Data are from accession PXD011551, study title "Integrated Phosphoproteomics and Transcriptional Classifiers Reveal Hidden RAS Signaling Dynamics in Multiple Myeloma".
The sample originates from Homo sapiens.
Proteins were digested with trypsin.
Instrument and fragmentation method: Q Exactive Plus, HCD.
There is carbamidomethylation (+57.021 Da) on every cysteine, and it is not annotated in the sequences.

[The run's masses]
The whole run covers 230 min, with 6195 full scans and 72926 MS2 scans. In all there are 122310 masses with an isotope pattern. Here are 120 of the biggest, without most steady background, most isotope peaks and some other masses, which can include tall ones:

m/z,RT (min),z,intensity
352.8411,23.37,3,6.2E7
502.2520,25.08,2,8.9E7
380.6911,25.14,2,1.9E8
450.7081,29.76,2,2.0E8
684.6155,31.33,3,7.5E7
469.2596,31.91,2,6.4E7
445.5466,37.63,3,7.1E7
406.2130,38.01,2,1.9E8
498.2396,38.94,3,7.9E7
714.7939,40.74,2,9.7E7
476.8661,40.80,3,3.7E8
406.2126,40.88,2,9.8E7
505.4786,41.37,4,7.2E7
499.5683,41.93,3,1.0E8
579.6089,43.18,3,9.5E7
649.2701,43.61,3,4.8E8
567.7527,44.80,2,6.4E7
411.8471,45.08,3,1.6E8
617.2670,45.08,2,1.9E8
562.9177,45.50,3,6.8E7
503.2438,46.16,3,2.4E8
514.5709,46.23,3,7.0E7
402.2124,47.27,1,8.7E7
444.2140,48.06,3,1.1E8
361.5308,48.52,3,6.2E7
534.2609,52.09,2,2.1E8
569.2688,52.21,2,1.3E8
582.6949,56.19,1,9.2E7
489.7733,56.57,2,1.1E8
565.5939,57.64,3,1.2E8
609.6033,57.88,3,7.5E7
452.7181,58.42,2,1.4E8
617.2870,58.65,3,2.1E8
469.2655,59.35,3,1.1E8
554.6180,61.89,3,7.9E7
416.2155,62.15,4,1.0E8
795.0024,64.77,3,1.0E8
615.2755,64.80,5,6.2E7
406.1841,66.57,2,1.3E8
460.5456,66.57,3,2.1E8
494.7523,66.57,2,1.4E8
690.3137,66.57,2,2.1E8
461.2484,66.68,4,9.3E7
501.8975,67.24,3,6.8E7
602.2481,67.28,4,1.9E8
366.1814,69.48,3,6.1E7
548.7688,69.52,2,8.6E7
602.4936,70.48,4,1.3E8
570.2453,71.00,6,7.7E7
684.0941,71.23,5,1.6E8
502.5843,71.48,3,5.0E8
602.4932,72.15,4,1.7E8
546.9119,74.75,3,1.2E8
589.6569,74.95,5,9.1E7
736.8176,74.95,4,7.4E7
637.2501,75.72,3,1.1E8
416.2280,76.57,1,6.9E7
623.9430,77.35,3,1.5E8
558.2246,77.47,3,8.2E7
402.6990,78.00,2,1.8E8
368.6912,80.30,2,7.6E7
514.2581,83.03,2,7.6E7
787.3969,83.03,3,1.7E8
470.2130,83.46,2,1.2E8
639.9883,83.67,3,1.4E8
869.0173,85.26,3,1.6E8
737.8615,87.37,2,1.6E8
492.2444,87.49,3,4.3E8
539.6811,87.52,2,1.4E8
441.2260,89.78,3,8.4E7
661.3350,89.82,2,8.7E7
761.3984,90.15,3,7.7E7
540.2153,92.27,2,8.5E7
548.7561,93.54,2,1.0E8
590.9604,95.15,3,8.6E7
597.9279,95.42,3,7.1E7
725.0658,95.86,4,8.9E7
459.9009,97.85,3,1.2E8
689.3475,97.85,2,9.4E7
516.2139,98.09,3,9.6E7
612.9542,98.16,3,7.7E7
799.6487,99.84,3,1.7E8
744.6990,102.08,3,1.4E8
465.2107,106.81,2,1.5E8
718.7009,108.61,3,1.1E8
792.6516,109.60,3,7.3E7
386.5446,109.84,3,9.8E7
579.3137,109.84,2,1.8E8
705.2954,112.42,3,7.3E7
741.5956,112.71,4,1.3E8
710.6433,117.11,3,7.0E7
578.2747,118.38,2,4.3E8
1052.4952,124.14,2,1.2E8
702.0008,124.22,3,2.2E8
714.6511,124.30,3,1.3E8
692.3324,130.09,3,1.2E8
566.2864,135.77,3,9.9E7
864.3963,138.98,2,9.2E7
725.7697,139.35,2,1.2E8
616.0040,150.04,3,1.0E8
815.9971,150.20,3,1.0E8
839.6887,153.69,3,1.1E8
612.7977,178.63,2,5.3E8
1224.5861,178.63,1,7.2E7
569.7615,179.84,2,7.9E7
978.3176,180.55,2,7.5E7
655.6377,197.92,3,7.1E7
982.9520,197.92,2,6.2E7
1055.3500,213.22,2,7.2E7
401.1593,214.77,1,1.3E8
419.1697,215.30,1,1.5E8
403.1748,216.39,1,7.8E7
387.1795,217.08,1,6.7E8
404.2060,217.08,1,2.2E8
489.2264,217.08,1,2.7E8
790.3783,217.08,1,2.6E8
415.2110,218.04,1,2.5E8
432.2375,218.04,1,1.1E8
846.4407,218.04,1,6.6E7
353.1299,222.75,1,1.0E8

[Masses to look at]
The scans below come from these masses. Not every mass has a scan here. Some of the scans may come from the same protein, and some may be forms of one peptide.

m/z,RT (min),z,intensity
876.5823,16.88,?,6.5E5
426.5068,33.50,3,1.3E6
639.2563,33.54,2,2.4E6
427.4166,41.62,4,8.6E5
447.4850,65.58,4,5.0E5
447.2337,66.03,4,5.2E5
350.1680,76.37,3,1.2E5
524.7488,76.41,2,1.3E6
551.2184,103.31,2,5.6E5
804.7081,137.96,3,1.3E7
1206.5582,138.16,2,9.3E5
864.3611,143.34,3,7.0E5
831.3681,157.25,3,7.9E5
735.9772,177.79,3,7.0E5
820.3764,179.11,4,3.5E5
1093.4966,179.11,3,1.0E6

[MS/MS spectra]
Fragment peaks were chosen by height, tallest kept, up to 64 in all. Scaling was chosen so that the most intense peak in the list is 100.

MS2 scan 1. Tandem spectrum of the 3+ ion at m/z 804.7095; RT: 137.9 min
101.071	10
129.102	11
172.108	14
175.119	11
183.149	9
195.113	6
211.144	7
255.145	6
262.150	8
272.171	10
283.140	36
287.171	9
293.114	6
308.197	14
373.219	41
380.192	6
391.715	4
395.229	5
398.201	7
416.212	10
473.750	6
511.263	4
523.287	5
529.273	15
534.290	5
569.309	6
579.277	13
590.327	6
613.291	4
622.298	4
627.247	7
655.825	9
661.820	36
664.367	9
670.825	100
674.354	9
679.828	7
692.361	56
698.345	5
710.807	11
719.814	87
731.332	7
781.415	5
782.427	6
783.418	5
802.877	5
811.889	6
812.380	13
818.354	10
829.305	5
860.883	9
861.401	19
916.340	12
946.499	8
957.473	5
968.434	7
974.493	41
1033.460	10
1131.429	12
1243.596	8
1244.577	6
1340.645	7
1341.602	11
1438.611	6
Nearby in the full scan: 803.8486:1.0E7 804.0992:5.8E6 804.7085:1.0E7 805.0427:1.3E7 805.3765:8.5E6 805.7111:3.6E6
Sequence: TGKEYIPGQPPLSQSSDSS(+79.97)PTR
Assignment confidence: moderate, 75%
Lower-ranked matches: TGKEYIPGQPPLSQSSDS(+79.97)SPTR - very weak, 25%
The peaks do not settle the modification site.
Protein: Bifunctional glutamate/proline--tRNA ligase (EPRS1, P07814)
Ions assigned, taking the likeliest candidate: 175.119 -> y(1); 373.219 -> y(3); 627.247 -> y(5); 829.305 -> y(7); 916.340 -> y(8); 1131.429 -> y(10); 1438.611 -> y(13); 719.814 -> y(13)(2+); 860.883 -> y(16)(2+); 287.171 -> b(3); 416.212 -> b(4); 579.277 -> b(5); 692.361 -> b(6); 974.493 -> b(9); 529.273 -> y(5)-H3PO4; 731.332 -> y(7)-H3PO4; 1033.460 -> y(10)-H3PO4; 1243.596 -> y(12)-H3PO4; 622.298 -> y(12)-H3PO4(2+); 1340.645 -> y(13)-H3PO4; 670.825 -> y(13)-H3PO4(2+); 710.807 -> y(13)-H2O(2+); 811.889 -> y(16)-H3PO4(2+); 398.201 -> b(4)-H2O; 674.354 -> b(6)-H2O; 957.473 -> b(9)-NH3; 664.367 -> a(6); 946.499 -> a(9); 183.149 -> internal IP-CO; 195.113 -> internal PP; 211.144 -> internal IP; 283.140 -> internal PGQ; 293.114 -> internal EY; 308.197 -> internal PPL; 380.192 -> internal PGQP; 395.229 -> internal PPLS; 523.287 -> internal PPLSQ; 534.290 -> internal KEYI; 590.327 -> internal PGQPPL; 101.071 -> Q immonium

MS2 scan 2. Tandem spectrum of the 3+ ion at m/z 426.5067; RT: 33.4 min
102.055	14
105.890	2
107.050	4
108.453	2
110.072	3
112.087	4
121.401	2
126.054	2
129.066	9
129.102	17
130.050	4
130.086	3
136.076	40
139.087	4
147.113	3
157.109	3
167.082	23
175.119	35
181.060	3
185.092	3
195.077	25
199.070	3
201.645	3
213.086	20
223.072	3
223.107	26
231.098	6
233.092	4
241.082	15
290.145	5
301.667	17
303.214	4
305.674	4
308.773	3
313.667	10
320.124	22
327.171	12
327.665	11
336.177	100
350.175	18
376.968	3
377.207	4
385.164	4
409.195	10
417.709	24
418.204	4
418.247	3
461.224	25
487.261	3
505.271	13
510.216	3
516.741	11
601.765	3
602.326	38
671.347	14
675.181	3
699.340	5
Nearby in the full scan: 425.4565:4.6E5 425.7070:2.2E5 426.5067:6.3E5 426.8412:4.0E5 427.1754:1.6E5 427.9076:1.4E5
Sequence: EESYS(+79.97)PSKDR
Assignment confidence: very strong, 99%
Lower-ranked matches: n/a
Protein: Remodeling and spacing factor 1 (RSF1, Q96T23)
Ions assigned: 175.119 -> y(1); 290.145 -> y(2); 418.247 -> y(3); 505.271 -> y(4); 602.326 -> y(5); 301.667 -> y(5)(2+); 385.164 -> y(6)(2+); 510.216 -> y(8)(2+); 157.109 -> y(1)-H2O; 487.261 -> y(4)-H2O; 671.347 -> y(6)-H3PO4; 336.177 -> y(6)-H3PO4(2+); 417.709 -> y(7)-H3PO4(2+); 461.224 -> y(8)-H3PO4(2+); 241.082 -> b(2)-H2O; 102.055 -> a(1); 231.098 -> a(2); 167.082 -> internal PS-H2O; 185.092 -> internal PS; 112.087 -> R-NH3 immonium; 136.076 -> Y immonium

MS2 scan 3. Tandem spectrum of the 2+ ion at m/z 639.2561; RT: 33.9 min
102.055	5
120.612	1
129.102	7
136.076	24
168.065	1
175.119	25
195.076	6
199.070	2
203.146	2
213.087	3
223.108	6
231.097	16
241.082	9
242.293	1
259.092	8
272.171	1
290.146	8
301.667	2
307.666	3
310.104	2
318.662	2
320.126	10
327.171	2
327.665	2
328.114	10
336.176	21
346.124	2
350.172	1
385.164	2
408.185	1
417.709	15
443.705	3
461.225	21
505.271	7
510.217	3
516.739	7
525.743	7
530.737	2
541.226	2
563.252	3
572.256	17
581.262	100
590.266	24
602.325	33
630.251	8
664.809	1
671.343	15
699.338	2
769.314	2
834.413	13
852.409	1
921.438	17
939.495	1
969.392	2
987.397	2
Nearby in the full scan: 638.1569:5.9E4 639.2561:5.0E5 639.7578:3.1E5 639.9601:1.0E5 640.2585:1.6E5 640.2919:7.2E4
The same neutral mass as scan 2, at another charge. Recurring here: scan 2's y(1), y(2), y(4), y(5), y(5)(2+), y(6)(2+) and y(8)(2+).
Sequence: EESYS(+79.97)PSKDR
Assignment confidence: very strong, 99%
Lower-ranked matches: n/a
Protein: Remodeling and spacing factor 1 (RSF1, Q96T23)
Ions assigned: 175.119 -> y(1); 290.146 -> y(2); 505.271 -> y(4); 602.325 -> y(5); 301.667 -> y(5)(2+); 769.314 -> y(6); 385.164 -> y(6)(2+); 510.217 -> y(8)(2+); 259.092 -> b(2); 346.124 -> b(3); 671.343 -> y(6)-H3PO4; 336.176 -> y(6)-H3PO4(2+); 834.413 -> y(7)-H3PO4; 417.709 -> y(7)-H3PO4(2+); 921.438 -> y(8)-H3PO4; 461.225 -> y(8)-H3PO4(2+); 525.743 -> y(9)-H3PO4(2+); 241.082 -> b(2)-H2O; 328.114 -> b(3)-H2O; 102.055 -> a(1); 231.097 -> a(2); 590.266 -> precursor-H3PO4(2+); 630.251 -> precursor-H2O(2+); 136.076 -> Y immonium

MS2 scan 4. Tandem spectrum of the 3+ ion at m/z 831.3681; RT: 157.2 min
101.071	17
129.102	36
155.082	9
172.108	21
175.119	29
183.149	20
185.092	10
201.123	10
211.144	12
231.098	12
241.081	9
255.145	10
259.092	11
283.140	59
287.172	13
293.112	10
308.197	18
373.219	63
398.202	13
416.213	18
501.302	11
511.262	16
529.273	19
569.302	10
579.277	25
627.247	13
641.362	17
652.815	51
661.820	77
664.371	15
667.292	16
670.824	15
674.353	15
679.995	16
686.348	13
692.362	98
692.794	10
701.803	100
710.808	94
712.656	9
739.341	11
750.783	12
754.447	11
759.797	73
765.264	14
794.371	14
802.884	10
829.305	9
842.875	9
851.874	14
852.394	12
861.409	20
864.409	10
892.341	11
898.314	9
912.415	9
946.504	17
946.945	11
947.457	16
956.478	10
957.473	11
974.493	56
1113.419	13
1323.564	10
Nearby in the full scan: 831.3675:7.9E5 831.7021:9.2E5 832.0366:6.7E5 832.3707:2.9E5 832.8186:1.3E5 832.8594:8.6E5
Sequence: TGKEYIPGQPPLSQS(+79.97)SDSS(+79.97)PTR
Assignment confidence: weak, 55%
Lower-ranked matches: TGKEYIPGQPPLSQS(+79.97)SDS(+79.97)SPTR - very weak, 20%; TGKEYIPGQPPLS(+79.97)QSSDSS(+79.97)PTR - very weak, 5%
The peaks do not settle the modification site.
Protein: Bifunctional glutamate/proline--tRNA ligase (EPRS1, P07814), if the peptide is right
Ions assigned, taking the likeliest candidate: 175.119 -> y(1); 373.219 -> y(3); 627.247 -> y(5); 829.305 -> y(7); 759.797 -> y(13)(2+); 287.172 -> b(3); 416.213 -> b(4); 579.277 -> b(5); 692.362 -> b(6); 974.493 -> b(9); 529.273 -> y(5)-H3PO4; 1113.419 -> y(10)-H3PO4; 1323.564 -> y(12)-H3PO4; 710.808 -> y(13)-H3PO4(2+); 750.783 -> y(13)-H2O(2+); 851.874 -> y(16)-H3PO4(2+); 892.341 -> y(16)-NH3(2+); 398.202 -> b(4)-H2O; 674.353 -> b(6)-H2O; 956.478 -> b(9)-H2O; 957.473 -> b(9)-NH3; 946.504 -> a(9); 155.082 -> internal PG; 183.149 -> internal IP-CO; 201.123 -> internal LS; 211.144 -> internal IP; 283.140 -> internal PGQ; 293.112 -> internal EY; 308.197 -> internal PPL; 101.071 -> Q immonium

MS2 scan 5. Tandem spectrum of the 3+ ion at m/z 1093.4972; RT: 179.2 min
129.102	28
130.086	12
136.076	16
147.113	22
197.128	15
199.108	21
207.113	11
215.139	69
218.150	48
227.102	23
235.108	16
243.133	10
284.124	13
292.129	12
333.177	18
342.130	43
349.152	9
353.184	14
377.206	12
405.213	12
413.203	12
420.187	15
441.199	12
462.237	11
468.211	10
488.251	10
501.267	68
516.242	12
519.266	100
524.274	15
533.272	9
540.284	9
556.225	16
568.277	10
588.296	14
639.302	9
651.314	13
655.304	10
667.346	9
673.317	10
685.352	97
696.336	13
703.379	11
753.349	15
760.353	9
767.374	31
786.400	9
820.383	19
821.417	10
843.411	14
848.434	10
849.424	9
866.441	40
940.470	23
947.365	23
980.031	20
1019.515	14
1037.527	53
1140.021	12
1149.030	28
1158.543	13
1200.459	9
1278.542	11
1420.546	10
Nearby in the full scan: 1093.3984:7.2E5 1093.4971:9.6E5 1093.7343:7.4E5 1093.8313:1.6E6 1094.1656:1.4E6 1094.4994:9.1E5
Sequence: AYLGYQAVPSGSSGSLSTSSS(+79.97)SSPPGTPSPADAK
Assignment confidence: very weak, 20%
Lower-ranked matches: AYLGYQAVPSGSSGSLSTSSSSS(+79.97)PPGTPSPADAK - very weak, 15%; AYLGYQAVPSGSSGSLSTSS(+79.97)SSSPPGTPSPADAK - very weak, 10%; AYLGYQAVPSGSSGSLSTS(+79.97)SSSSPPGTPSPADAK - very weak, 10%
The peaks do not settle the modification site.
Protein: CCAAT/enhancer-binding protein beta (CEBPB, P17676), if the peptide is right
Ions assigned, taking the likeliest candidate: 147.113 -> y(1); 218.150 -> y(2); 333.177 -> y(3); 501.267 -> y(5); 588.296 -> y(6); 685.352 -> y(7); 786.400 -> y(8); 940.470 -> y(10); 1037.527 -> y(11); 519.266 -> y(11)(2+); 235.108 -> b(2); 405.213 -> b(4); 568.277 -> b(5); 696.336 -> b(6); 767.374 -> b(7); 866.441 -> b(8); 129.102 -> y(1)-H2O; 130.086 -> y(1)-NH3; 667.346 -> y(7)-H2O; 1019.515 -> y(11)-H2O; 848.434 -> b(8)-H2O; 207.113 -> a(2); 540.284 -> a(5); 197.128 -> internal VP; 199.108 -> internal TP; 284.124 -> internal PAD; 292.129 -> internal YQ; 349.152 -> internal GYQ; 353.184 -> internal PPGT; 420.187 -> internal GYQA; 462.237 -> internal LGYQ; 468.211 -> internal PSPAD; 136.076 -> Y immonium

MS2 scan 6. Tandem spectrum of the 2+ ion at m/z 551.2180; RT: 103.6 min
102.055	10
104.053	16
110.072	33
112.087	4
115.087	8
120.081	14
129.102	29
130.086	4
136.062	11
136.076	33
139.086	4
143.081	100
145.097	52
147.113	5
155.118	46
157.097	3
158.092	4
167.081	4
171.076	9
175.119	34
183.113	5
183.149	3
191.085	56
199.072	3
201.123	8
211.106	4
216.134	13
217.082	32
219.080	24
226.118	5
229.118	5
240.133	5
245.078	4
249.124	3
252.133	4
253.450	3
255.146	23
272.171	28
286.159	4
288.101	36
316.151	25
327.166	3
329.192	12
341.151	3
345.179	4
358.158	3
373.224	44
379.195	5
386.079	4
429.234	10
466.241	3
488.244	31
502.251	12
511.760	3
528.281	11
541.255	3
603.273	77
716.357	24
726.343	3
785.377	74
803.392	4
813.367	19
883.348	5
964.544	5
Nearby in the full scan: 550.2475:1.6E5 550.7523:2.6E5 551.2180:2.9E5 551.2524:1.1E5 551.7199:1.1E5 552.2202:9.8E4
Sequence: SMS(+79.97)IDDTPR
Assignment confidence: very strong, 99%
Lower-ranked matches: n/a
Protein: Dedicator of cytokinesis protein 7 (DOCK7, Q96N67)
Ions assigned: 175.119 -> y(1); 272.171 -> y(2); 373.224 -> y(3); 488.244 -> y(4); 603.273 -> y(5); 716.357 -> y(6); 883.348 -> y(7); 219.080 -> b(2); 386.079 -> b(3); 158.092 -> y(1)-NH3; 255.146 -> y(2)-NH3; 785.377 -> y(7)-H3PO4; 288.101 -> b(3)-H3PO4; 191.085 -> a(2); 199.072 -> internal DT-H2O; 201.123 -> internal ID-CO; 217.082 -> internal DT; 229.118 -> internal ID; 104.053 -> M immonium; 112.087 -> R-NH3 immonium

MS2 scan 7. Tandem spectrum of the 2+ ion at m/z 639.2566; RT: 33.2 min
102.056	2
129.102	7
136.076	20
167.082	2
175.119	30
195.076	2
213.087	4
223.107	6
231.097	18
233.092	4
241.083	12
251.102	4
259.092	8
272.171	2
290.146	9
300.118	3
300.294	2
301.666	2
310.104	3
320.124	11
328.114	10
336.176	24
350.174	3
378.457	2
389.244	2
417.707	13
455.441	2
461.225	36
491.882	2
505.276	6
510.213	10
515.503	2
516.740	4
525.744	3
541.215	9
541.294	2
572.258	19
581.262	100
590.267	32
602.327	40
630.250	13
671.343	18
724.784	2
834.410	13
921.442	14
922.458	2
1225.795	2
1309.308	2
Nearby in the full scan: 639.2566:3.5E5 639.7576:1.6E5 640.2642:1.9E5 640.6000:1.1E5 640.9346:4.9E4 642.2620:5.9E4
Same neutral mass as scan 2, in a different charge state and at about the same time. Shared peaks include scan 2's y(1), y(2), y(4), y(5), y(5)(2+) and y(8)(2+).
Sequence: EESYS(+79.97)PSKDR
Assignment confidence: very strong, 99%
Lower-ranked matches: n/a
Protein: Remodeling and spacing factor 1 (RSF1, Q96T23)
Ions assigned: 175.119 -> y(1); 290.146 -> y(2); 505.276 -> y(4); 602.327 -> y(5); 301.666 -> y(5)(2+); 510.213 -> y(8)(2+); 259.092 -> b(2); 671.343 -> y(6)-H3PO4; 336.176 -> y(6)-H3PO4(2+); 834.410 -> y(7)-H3PO4; 417.707 -> y(7)-H3PO4(2+); 921.442 -> y(8)-H3PO4; 461.225 -> y(8)-H3PO4(2+); 525.744 -> y(9)-H3PO4(2+); 241.083 -> b(2)-H2O; 328.114 -> b(3)-H2O; 102.056 -> a(1); 231.097 -> a(2); 590.267 -> precursor-H3PO4(2+); 630.250 -> precursor-H2O(2+); 223.107 -> internal SY-CO; 233.092 -> internal SY-H2O; 251.102 -> internal SY; 136.076 -> Y immonium

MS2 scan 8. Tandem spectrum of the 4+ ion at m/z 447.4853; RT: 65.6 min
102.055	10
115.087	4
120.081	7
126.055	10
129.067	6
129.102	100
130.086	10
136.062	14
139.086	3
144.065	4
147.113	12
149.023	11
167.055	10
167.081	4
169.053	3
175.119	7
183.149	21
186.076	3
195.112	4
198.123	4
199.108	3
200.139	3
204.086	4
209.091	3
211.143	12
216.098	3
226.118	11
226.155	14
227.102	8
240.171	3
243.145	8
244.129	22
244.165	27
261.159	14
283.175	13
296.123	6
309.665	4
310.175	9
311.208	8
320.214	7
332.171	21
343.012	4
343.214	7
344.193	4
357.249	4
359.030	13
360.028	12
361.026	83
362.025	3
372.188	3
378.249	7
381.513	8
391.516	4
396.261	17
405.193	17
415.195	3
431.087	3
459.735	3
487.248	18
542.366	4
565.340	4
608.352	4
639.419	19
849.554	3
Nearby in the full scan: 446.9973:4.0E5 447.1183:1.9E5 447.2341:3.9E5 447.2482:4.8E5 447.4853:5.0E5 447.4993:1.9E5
Sequence: KKPDS(+79.97)PPKVLEPENK via the M+1 peak
Assignment confidence: very weak, 35%
Lower-ranked matches: n/a
Protein: Remodeling and spacing factor 1 (RSF1, Q96T23), if the peptide is right
Ions assigned: 147.113 -> y(1); 261.159 -> y(2); 487.248 -> y(4); 244.129 -> y(4)(2+); 129.102 -> b(2)(2+); 130.086 -> y(1)-NH3; 243.145 -> y(2)-H2O; 372.188 -> y(3)-H2O; 240.171 -> b(2)-NH3; 102.055 -> E immonium

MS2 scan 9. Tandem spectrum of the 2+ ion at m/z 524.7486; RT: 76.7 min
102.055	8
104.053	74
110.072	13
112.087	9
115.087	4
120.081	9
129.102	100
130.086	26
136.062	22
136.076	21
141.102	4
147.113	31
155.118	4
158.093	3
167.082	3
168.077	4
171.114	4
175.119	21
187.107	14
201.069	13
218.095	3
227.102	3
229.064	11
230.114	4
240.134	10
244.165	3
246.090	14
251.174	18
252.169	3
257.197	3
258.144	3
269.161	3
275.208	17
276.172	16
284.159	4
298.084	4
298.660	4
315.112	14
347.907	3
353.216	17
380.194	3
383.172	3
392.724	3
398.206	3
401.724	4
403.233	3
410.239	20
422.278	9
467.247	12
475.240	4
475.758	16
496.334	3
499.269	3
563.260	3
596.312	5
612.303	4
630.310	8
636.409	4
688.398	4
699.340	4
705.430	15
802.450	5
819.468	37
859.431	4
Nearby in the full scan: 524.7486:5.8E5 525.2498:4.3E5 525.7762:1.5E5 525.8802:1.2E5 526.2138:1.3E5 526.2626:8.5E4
Sequence: MNS(+79.97)LTFKK
Assignment confidence: very strong, 99%
Lower-ranked matches: n/a
Protein: Dedicator of cytokinesis protein 7 (DOCK7, Q96N67)
Ions assigned: 147.113 -> y(1); 275.208 -> y(2); 422.278 -> y(3); 636.409 -> y(5); 246.090 -> b(2); 129.102 -> y(1)-H2O; 130.086 -> y(1)-NH3; 257.197 -> y(2)-H2O; 705.430 -> y(6)-H3PO4; 353.216 -> y(6)-H3PO4(2+); 819.468 -> y(7)-H3PO4; 410.239 -> y(7)-H3PO4(2+); 229.064 -> b(2)-NH3; 315.112 -> b(3)-H3PO4; 218.095 -> a(2); 475.758 -> precursor-H3PO4(2+); 276.172 -> internal FK; 104.053 -> M immonium; 120.081 -> F immonium

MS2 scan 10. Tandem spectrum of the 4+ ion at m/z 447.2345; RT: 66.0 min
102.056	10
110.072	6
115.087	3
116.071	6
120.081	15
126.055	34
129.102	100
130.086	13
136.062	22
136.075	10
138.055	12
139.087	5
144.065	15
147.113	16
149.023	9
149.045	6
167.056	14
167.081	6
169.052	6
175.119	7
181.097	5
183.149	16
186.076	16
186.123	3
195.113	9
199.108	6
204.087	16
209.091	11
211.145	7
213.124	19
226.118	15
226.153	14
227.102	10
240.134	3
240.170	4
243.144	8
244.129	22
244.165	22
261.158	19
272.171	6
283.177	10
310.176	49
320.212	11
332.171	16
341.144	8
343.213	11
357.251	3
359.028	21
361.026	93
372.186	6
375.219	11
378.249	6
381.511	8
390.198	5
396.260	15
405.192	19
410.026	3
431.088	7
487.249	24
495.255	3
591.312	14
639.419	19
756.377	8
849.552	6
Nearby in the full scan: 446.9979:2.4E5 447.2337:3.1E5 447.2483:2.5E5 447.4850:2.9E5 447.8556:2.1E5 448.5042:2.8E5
Sequence: KKPDS(+79.97)PPKVLEPENK
Assignment confidence: strong, 90%
Lower-ranked matches: n/a
Protein: Remodeling and spacing factor 1 (RSF1, Q96T23)
Ions assigned: 147.113 -> y(1); 261.158 -> y(2); 390.198 -> y(3); 487.249 -> y(4); 244.129 -> y(4)(2+); 129.102 -> b(2)(2+); 130.086 -> y(1)-NH3; 243.144 -> y(2)-H2O; 372.186 -> y(3)-H2O; 240.170 -> b(2)-NH3; 341.144 -> internal PEN; 102.056 -> E immonium

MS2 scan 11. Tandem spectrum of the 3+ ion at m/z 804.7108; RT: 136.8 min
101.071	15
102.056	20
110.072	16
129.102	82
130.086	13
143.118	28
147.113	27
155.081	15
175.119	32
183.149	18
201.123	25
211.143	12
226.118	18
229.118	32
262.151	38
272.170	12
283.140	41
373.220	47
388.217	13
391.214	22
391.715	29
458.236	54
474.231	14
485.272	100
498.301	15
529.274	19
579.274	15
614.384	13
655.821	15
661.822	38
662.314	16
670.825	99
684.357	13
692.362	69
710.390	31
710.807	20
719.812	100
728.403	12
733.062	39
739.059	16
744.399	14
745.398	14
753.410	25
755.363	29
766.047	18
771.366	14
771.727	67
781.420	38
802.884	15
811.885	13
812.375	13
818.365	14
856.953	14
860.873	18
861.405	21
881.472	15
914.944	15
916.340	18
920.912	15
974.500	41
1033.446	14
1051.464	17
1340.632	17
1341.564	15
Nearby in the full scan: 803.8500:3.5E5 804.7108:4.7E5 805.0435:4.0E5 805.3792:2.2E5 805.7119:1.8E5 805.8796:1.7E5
Sequence: TGKEYIPGQPPLSQSSDSS(+79.97)PTR
Assignment confidence: weak, 45%
Lower-ranked matches: TGKEYIPGQPPLSQS(+79.97)SDSSPTR - very weak, 15%; TGKEYIPGQPPLSQSSDS(+79.97)SPTR - very weak, 15%; TGKEYIPGQPPLSQSS(+79.97)DSSPTR - very weak, 10%
The peaks do not settle the modification site.
Protein: Bifunctional glutamate/proline--tRNA ligase (EPRS1, P07814)
Ions assigned, taking the likeliest candidate: 175.119 -> y(1); 373.220 -> y(3); 916.340 -> y(8); 1341.564 -> y(12); 719.812 -> y(13)(2+); 860.873 -> y(16)(2+); 579.274 -> b(5); 692.362 -> b(6); 974.500 -> b(9); 529.274 -> y(5)-H3PO4; 818.365 -> y(8)-H3PO4; 1033.446 -> y(10)-H3PO4; 1340.632 -> y(13)-H3PO4; 670.825 -> y(13)-H3PO4(2+); 710.807 -> y(13)-H2O(2+); 811.885 -> y(16)-H3PO4(2+); 283.140 -> internal PGQ; 101.071 -> Q immonium; 102.056 -> E immonium

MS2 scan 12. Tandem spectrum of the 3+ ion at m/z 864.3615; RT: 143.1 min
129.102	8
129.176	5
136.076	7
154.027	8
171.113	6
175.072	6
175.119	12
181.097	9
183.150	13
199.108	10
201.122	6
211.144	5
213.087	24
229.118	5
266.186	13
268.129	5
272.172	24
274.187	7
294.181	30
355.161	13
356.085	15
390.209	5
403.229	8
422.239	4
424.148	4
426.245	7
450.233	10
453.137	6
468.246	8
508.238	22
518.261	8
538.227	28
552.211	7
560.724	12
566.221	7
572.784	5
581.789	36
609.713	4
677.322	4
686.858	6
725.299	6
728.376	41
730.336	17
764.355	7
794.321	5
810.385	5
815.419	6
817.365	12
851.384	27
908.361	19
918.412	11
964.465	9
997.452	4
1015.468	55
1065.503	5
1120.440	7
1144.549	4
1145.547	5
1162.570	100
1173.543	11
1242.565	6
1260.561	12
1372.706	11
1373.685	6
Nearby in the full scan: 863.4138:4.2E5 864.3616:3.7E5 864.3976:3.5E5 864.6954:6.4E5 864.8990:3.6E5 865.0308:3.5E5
Sequence: SRS(+79.97)LSNS(+79.97)NPDISGTPTSPDDEVR
Assignment confidence: weak, 45%
Lower-ranked matches: S(+79.97)RSLSNS(+79.97)NPDISGTPTSPDDEVR - very weak, 25%; SRSLS(+79.97)NS(+79.97)NPDISGTPTSPDDEVR - very weak, 20%
The peaks do not settle the modification site.
Protein: Dedicator of cytokinesis protein 7 (DOCK7, Q96N67)
Ions assigned, taking the likeliest candidate: 175.119 -> y(1); 274.187 -> y(2); 403.229 -> y(3); 518.261 -> y(4); 730.336 -> y(6); 817.365 -> y(7); 918.412 -> y(8); 1015.468 -> y(9); 508.238 -> y(9)(2+); 1173.543 -> y(11); 1260.561 -> y(12); 725.299 -> b(6); 609.713 -> b(10)(2+); 997.452 -> y(9)-H2O; 1242.565 -> y(12)-H2O; 426.245 -> b(4)-H3PO4; 794.321 -> b(7)-H3PO4; 908.361 -> b(8)-H3PO4; 1120.440 -> b(10)-H3PO4; 560.724 -> b(10)-H3PO4(2+)

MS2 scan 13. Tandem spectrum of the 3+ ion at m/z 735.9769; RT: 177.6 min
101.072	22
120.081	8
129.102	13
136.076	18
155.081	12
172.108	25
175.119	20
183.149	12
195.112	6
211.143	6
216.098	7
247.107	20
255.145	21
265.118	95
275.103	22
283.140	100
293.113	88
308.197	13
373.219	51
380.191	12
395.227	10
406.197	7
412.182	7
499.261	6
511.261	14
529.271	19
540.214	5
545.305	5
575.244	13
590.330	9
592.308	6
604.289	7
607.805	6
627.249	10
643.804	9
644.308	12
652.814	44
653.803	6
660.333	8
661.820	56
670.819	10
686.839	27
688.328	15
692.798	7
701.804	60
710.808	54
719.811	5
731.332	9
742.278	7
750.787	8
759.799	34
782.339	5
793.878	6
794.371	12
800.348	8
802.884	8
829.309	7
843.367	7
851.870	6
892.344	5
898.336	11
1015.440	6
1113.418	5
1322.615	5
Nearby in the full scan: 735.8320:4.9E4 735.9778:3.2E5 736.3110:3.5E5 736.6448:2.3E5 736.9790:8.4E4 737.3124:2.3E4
Sequence: EYIPGQPPLSQS(+79.97)SDSS(+79.97)PTR
Assignment confidence: moderate, 80%
Lower-ranked matches: EYIPGQPPLS(+79.97)QSSDSS(+79.97)PTR - very weak, 15%
The peaks do not settle the modification site.
Protein: Bifunctional glutamate/proline--tRNA ligase (EPRS1, P07814)
Ions assigned, taking the likeliest candidate: 175.119 -> y(1); 373.219 -> y(3); 540.214 -> y(4); 627.249 -> y(5); 742.278 -> y(6); 829.309 -> y(7); 759.799 -> y(13)(2+); 293.113 -> b(2); 406.197 -> b(3); 688.328 -> b(6); 529.271 -> y(5)-H3PO4; 731.332 -> y(7)-H3PO4; 898.336 -> y(8)-H3PO4; 1113.418 -> y(10)-H3PO4; 710.808 -> y(13)-H3PO4(2+); 750.787 -> y(13)-H2O(2+); 851.870 -> y(16)-H3PO4(2+); 892.344 -> y(16)-NH3(2+); 275.103 -> b(2)-H2O; 265.118 -> a(2); 660.333 -> a(6); 155.081 -> internal PG; 183.149 -> internal IP-CO; 195.112 -> internal PP; 211.143 -> internal IP; 216.098 -> internal SQ; 283.140 -> internal PGQ; 308.197 -> internal PPL; 380.191 -> internal PGQP; 395.227 -> internal PPLS; 590.330 -> internal PGQPPL; 101.072 -> Q immonium; 136.076 -> Y immonium

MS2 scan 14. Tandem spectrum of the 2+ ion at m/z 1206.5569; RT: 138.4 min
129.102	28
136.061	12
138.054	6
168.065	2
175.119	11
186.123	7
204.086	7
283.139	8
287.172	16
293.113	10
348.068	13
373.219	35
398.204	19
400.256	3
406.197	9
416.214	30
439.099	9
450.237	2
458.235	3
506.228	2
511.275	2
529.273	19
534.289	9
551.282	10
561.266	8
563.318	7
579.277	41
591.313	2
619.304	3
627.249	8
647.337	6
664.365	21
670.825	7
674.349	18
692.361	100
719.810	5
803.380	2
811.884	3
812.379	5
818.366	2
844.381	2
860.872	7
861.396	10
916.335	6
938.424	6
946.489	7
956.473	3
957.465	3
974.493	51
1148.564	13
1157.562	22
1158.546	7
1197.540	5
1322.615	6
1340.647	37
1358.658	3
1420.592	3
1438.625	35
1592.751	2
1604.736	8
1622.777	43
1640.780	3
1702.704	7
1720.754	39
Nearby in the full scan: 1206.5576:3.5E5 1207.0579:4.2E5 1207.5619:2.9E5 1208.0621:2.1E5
Sequence: TGKEYIPGQPPLSQSSDSS(+79.97)PTR
Assignment confidence: moderate, 65%
Lower-ranked matches: TGKEYIPGQPPLSQSSDS(+79.97)SPTR - very weak, 20%
The peaks do not settle the modification site.
Protein: Bifunctional glutamate/proline--tRNA ligase (EPRS1, P07814)
Ions assigned, taking the likeliest candidate: 175.119 -> y(1); 373.219 -> y(3); 627.249 -> y(5); 916.335 -> y(8); 1438.625 -> y(13); 719.810 -> y(13)(2+); 1720.754 -> y(16); 860.872 -> y(16)(2+); 287.172 -> b(3); 416.214 -> b(4); 579.277 -> b(5); 692.361 -> b(6); 974.493 -> b(9); 529.273 -> y(5)-H3PO4; 818.366 -> y(8)-H3PO4; 1340.647 -> y(13)-H3PO4; 670.825 -> y(13)-H3PO4(2+); 1622.777 -> y(16)-H3PO4; 811.884 -> y(16)-H3PO4(2+); 398.204 -> b(4)-H2O; 561.266 -> b(5)-H2O; 674.349 -> b(6)-H2O; 957.465 -> b(9)-NH3; 551.282 -> a(5); 664.365 -> a(6); 1157.562 -> precursor-H3PO4(2+); 186.123 -> internal GK; 283.139 -> internal PGQ; 293.113 -> internal EY; 406.197 -> internal EYI; 534.289 -> internal KEYI; 812.379 -> y(16)-H3PO4(2+)+i

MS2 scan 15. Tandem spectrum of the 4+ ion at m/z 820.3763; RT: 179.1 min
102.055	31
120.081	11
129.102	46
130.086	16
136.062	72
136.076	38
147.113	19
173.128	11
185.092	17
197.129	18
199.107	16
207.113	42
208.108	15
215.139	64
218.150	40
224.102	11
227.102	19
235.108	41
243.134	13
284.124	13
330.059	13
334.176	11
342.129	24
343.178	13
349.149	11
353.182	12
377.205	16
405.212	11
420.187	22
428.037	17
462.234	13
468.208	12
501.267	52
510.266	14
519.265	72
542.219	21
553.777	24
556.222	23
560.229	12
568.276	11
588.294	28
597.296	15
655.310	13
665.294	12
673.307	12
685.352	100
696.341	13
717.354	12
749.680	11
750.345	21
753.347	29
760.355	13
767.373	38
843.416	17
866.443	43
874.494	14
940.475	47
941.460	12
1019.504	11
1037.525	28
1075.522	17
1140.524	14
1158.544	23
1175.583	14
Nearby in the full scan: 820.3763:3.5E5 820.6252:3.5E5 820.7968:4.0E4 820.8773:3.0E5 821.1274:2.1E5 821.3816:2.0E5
Sequence: AYLGYQAVPSGSSGSLSTSSSSS(+79.97)PPGTPSPADAK
Assignment confidence: moderate, 80%
Lower-ranked matches: n/a
Protein: CCAAT/enhancer-binding protein beta (CEBPB, P17676), if the peptide is right
Ions assigned: 147.113 -> y(1); 218.150 -> y(2); 501.267 -> y(5); 588.294 -> y(6); 685.352 -> y(7); 343.178 -> y(7)(2+); 843.416 -> y(9); 940.475 -> y(10); 1037.525 -> y(11); 519.265 -> y(11)(2+); 235.108 -> b(2); 405.212 -> b(4); 568.276 -> b(5); 696.341 -> b(6); 767.373 -> b(7); 866.443 -> b(8); 129.102 -> y(1)-H2O; 130.086 -> y(1)-NH3; 334.176 -> y(7)-H2O(2+); 510.266 -> y(11)-H2O(2+); 553.777 -> y(12)-H3PO4(2+); 597.296 -> y(13)-H3PO4(2+); 750.345 -> b(7)-NH3; 207.113 -> a(2); 185.092 -> internal PS; 197.129 -> internal VP; 199.107 -> internal TP; 284.124 -> internal PAD; 349.149 -> internal GYQ; 353.182 -> internal PPGT; 420.187 -> internal GYQA; 462.234 -> internal LGYQ; 468.208 -> internal PSPAD; 136.076 -> Y immonium

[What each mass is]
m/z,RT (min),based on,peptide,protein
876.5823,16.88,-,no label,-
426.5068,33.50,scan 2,EESYS(+79.97)PSKDR,RSF1
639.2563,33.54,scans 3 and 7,EESYS(+79.97)PSKDR,RSF1
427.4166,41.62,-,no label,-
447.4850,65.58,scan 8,KKPDS(+79.97)PPKVLEPENK via the M+1 peak (only a guess),"RSF1, if the peptide is right"
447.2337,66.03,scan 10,KKPDS(+79.97)PPKVLEPENK,RSF1
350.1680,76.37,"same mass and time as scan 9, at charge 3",MNS(+79.97)LTFKK,DOCK7
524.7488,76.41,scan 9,MNS(+79.97)LTFKK,DOCK7
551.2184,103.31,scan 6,SMS(+79.97)IDDTPR,DOCK7
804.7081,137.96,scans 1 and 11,TGKEYIPGQPPLSQSSDSS(+79.97)PTR (site uncertain),EPRS1
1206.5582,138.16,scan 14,TGKEYIPGQPPLSQSSDSS(+79.97)PTR (site uncertain),EPRS1
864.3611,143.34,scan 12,SRS(+79.97)LSNS(+79.97)NPDISGTPTSPDDEVR (site uncertain),DOCK7
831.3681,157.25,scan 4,TGKEYIPGQPPLSQS(+79.97)SDSS(+79.97)PTR (uncertain),"EPRS1, if the peptide is right"
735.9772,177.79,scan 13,EYIPGQPPLSQS(+79.97)SDSS(+79.97)PTR (site uncertain),EPRS1
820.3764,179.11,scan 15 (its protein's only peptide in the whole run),AYLGYQAVPSGSSGSLSTSSSSS(+79.97)PPGTPSPADAK (uncertain),"CEBPB, if the peptide is right (rests on one peptide)"
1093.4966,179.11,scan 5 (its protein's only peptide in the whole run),AYLGYQAVPSGSSGSLSTSSS(+79.97)SSPPGTPSPADAK (only a guess),"CEBPB, if the peptide is right (rests on one peptide)"

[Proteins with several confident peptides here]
- Scans 1, 11, 13 and 14: 2 peptides of Bifunctional glutamate/proline--tRNA ligase (EPRS1, P07814). These scans cover residues 868-889 of its 1512 residues. Scan 4 may belong here too.
- Scans 2, 3, 7 and 10: 2 peptides of Remodeling and spacing factor 1 (RSF1, Q96T23). These scans cover residues 469-478 and 744-758 of its 1441 residues. Scan 8 may belong here too.
- Scans 6, 9 and 12: 3 peptides of Dedicator of cytokinesis protein 7 (DOCK7, Q96N67). These scans cover residues 180-188, 894-916 and 1381-1388 of its 2140 residues.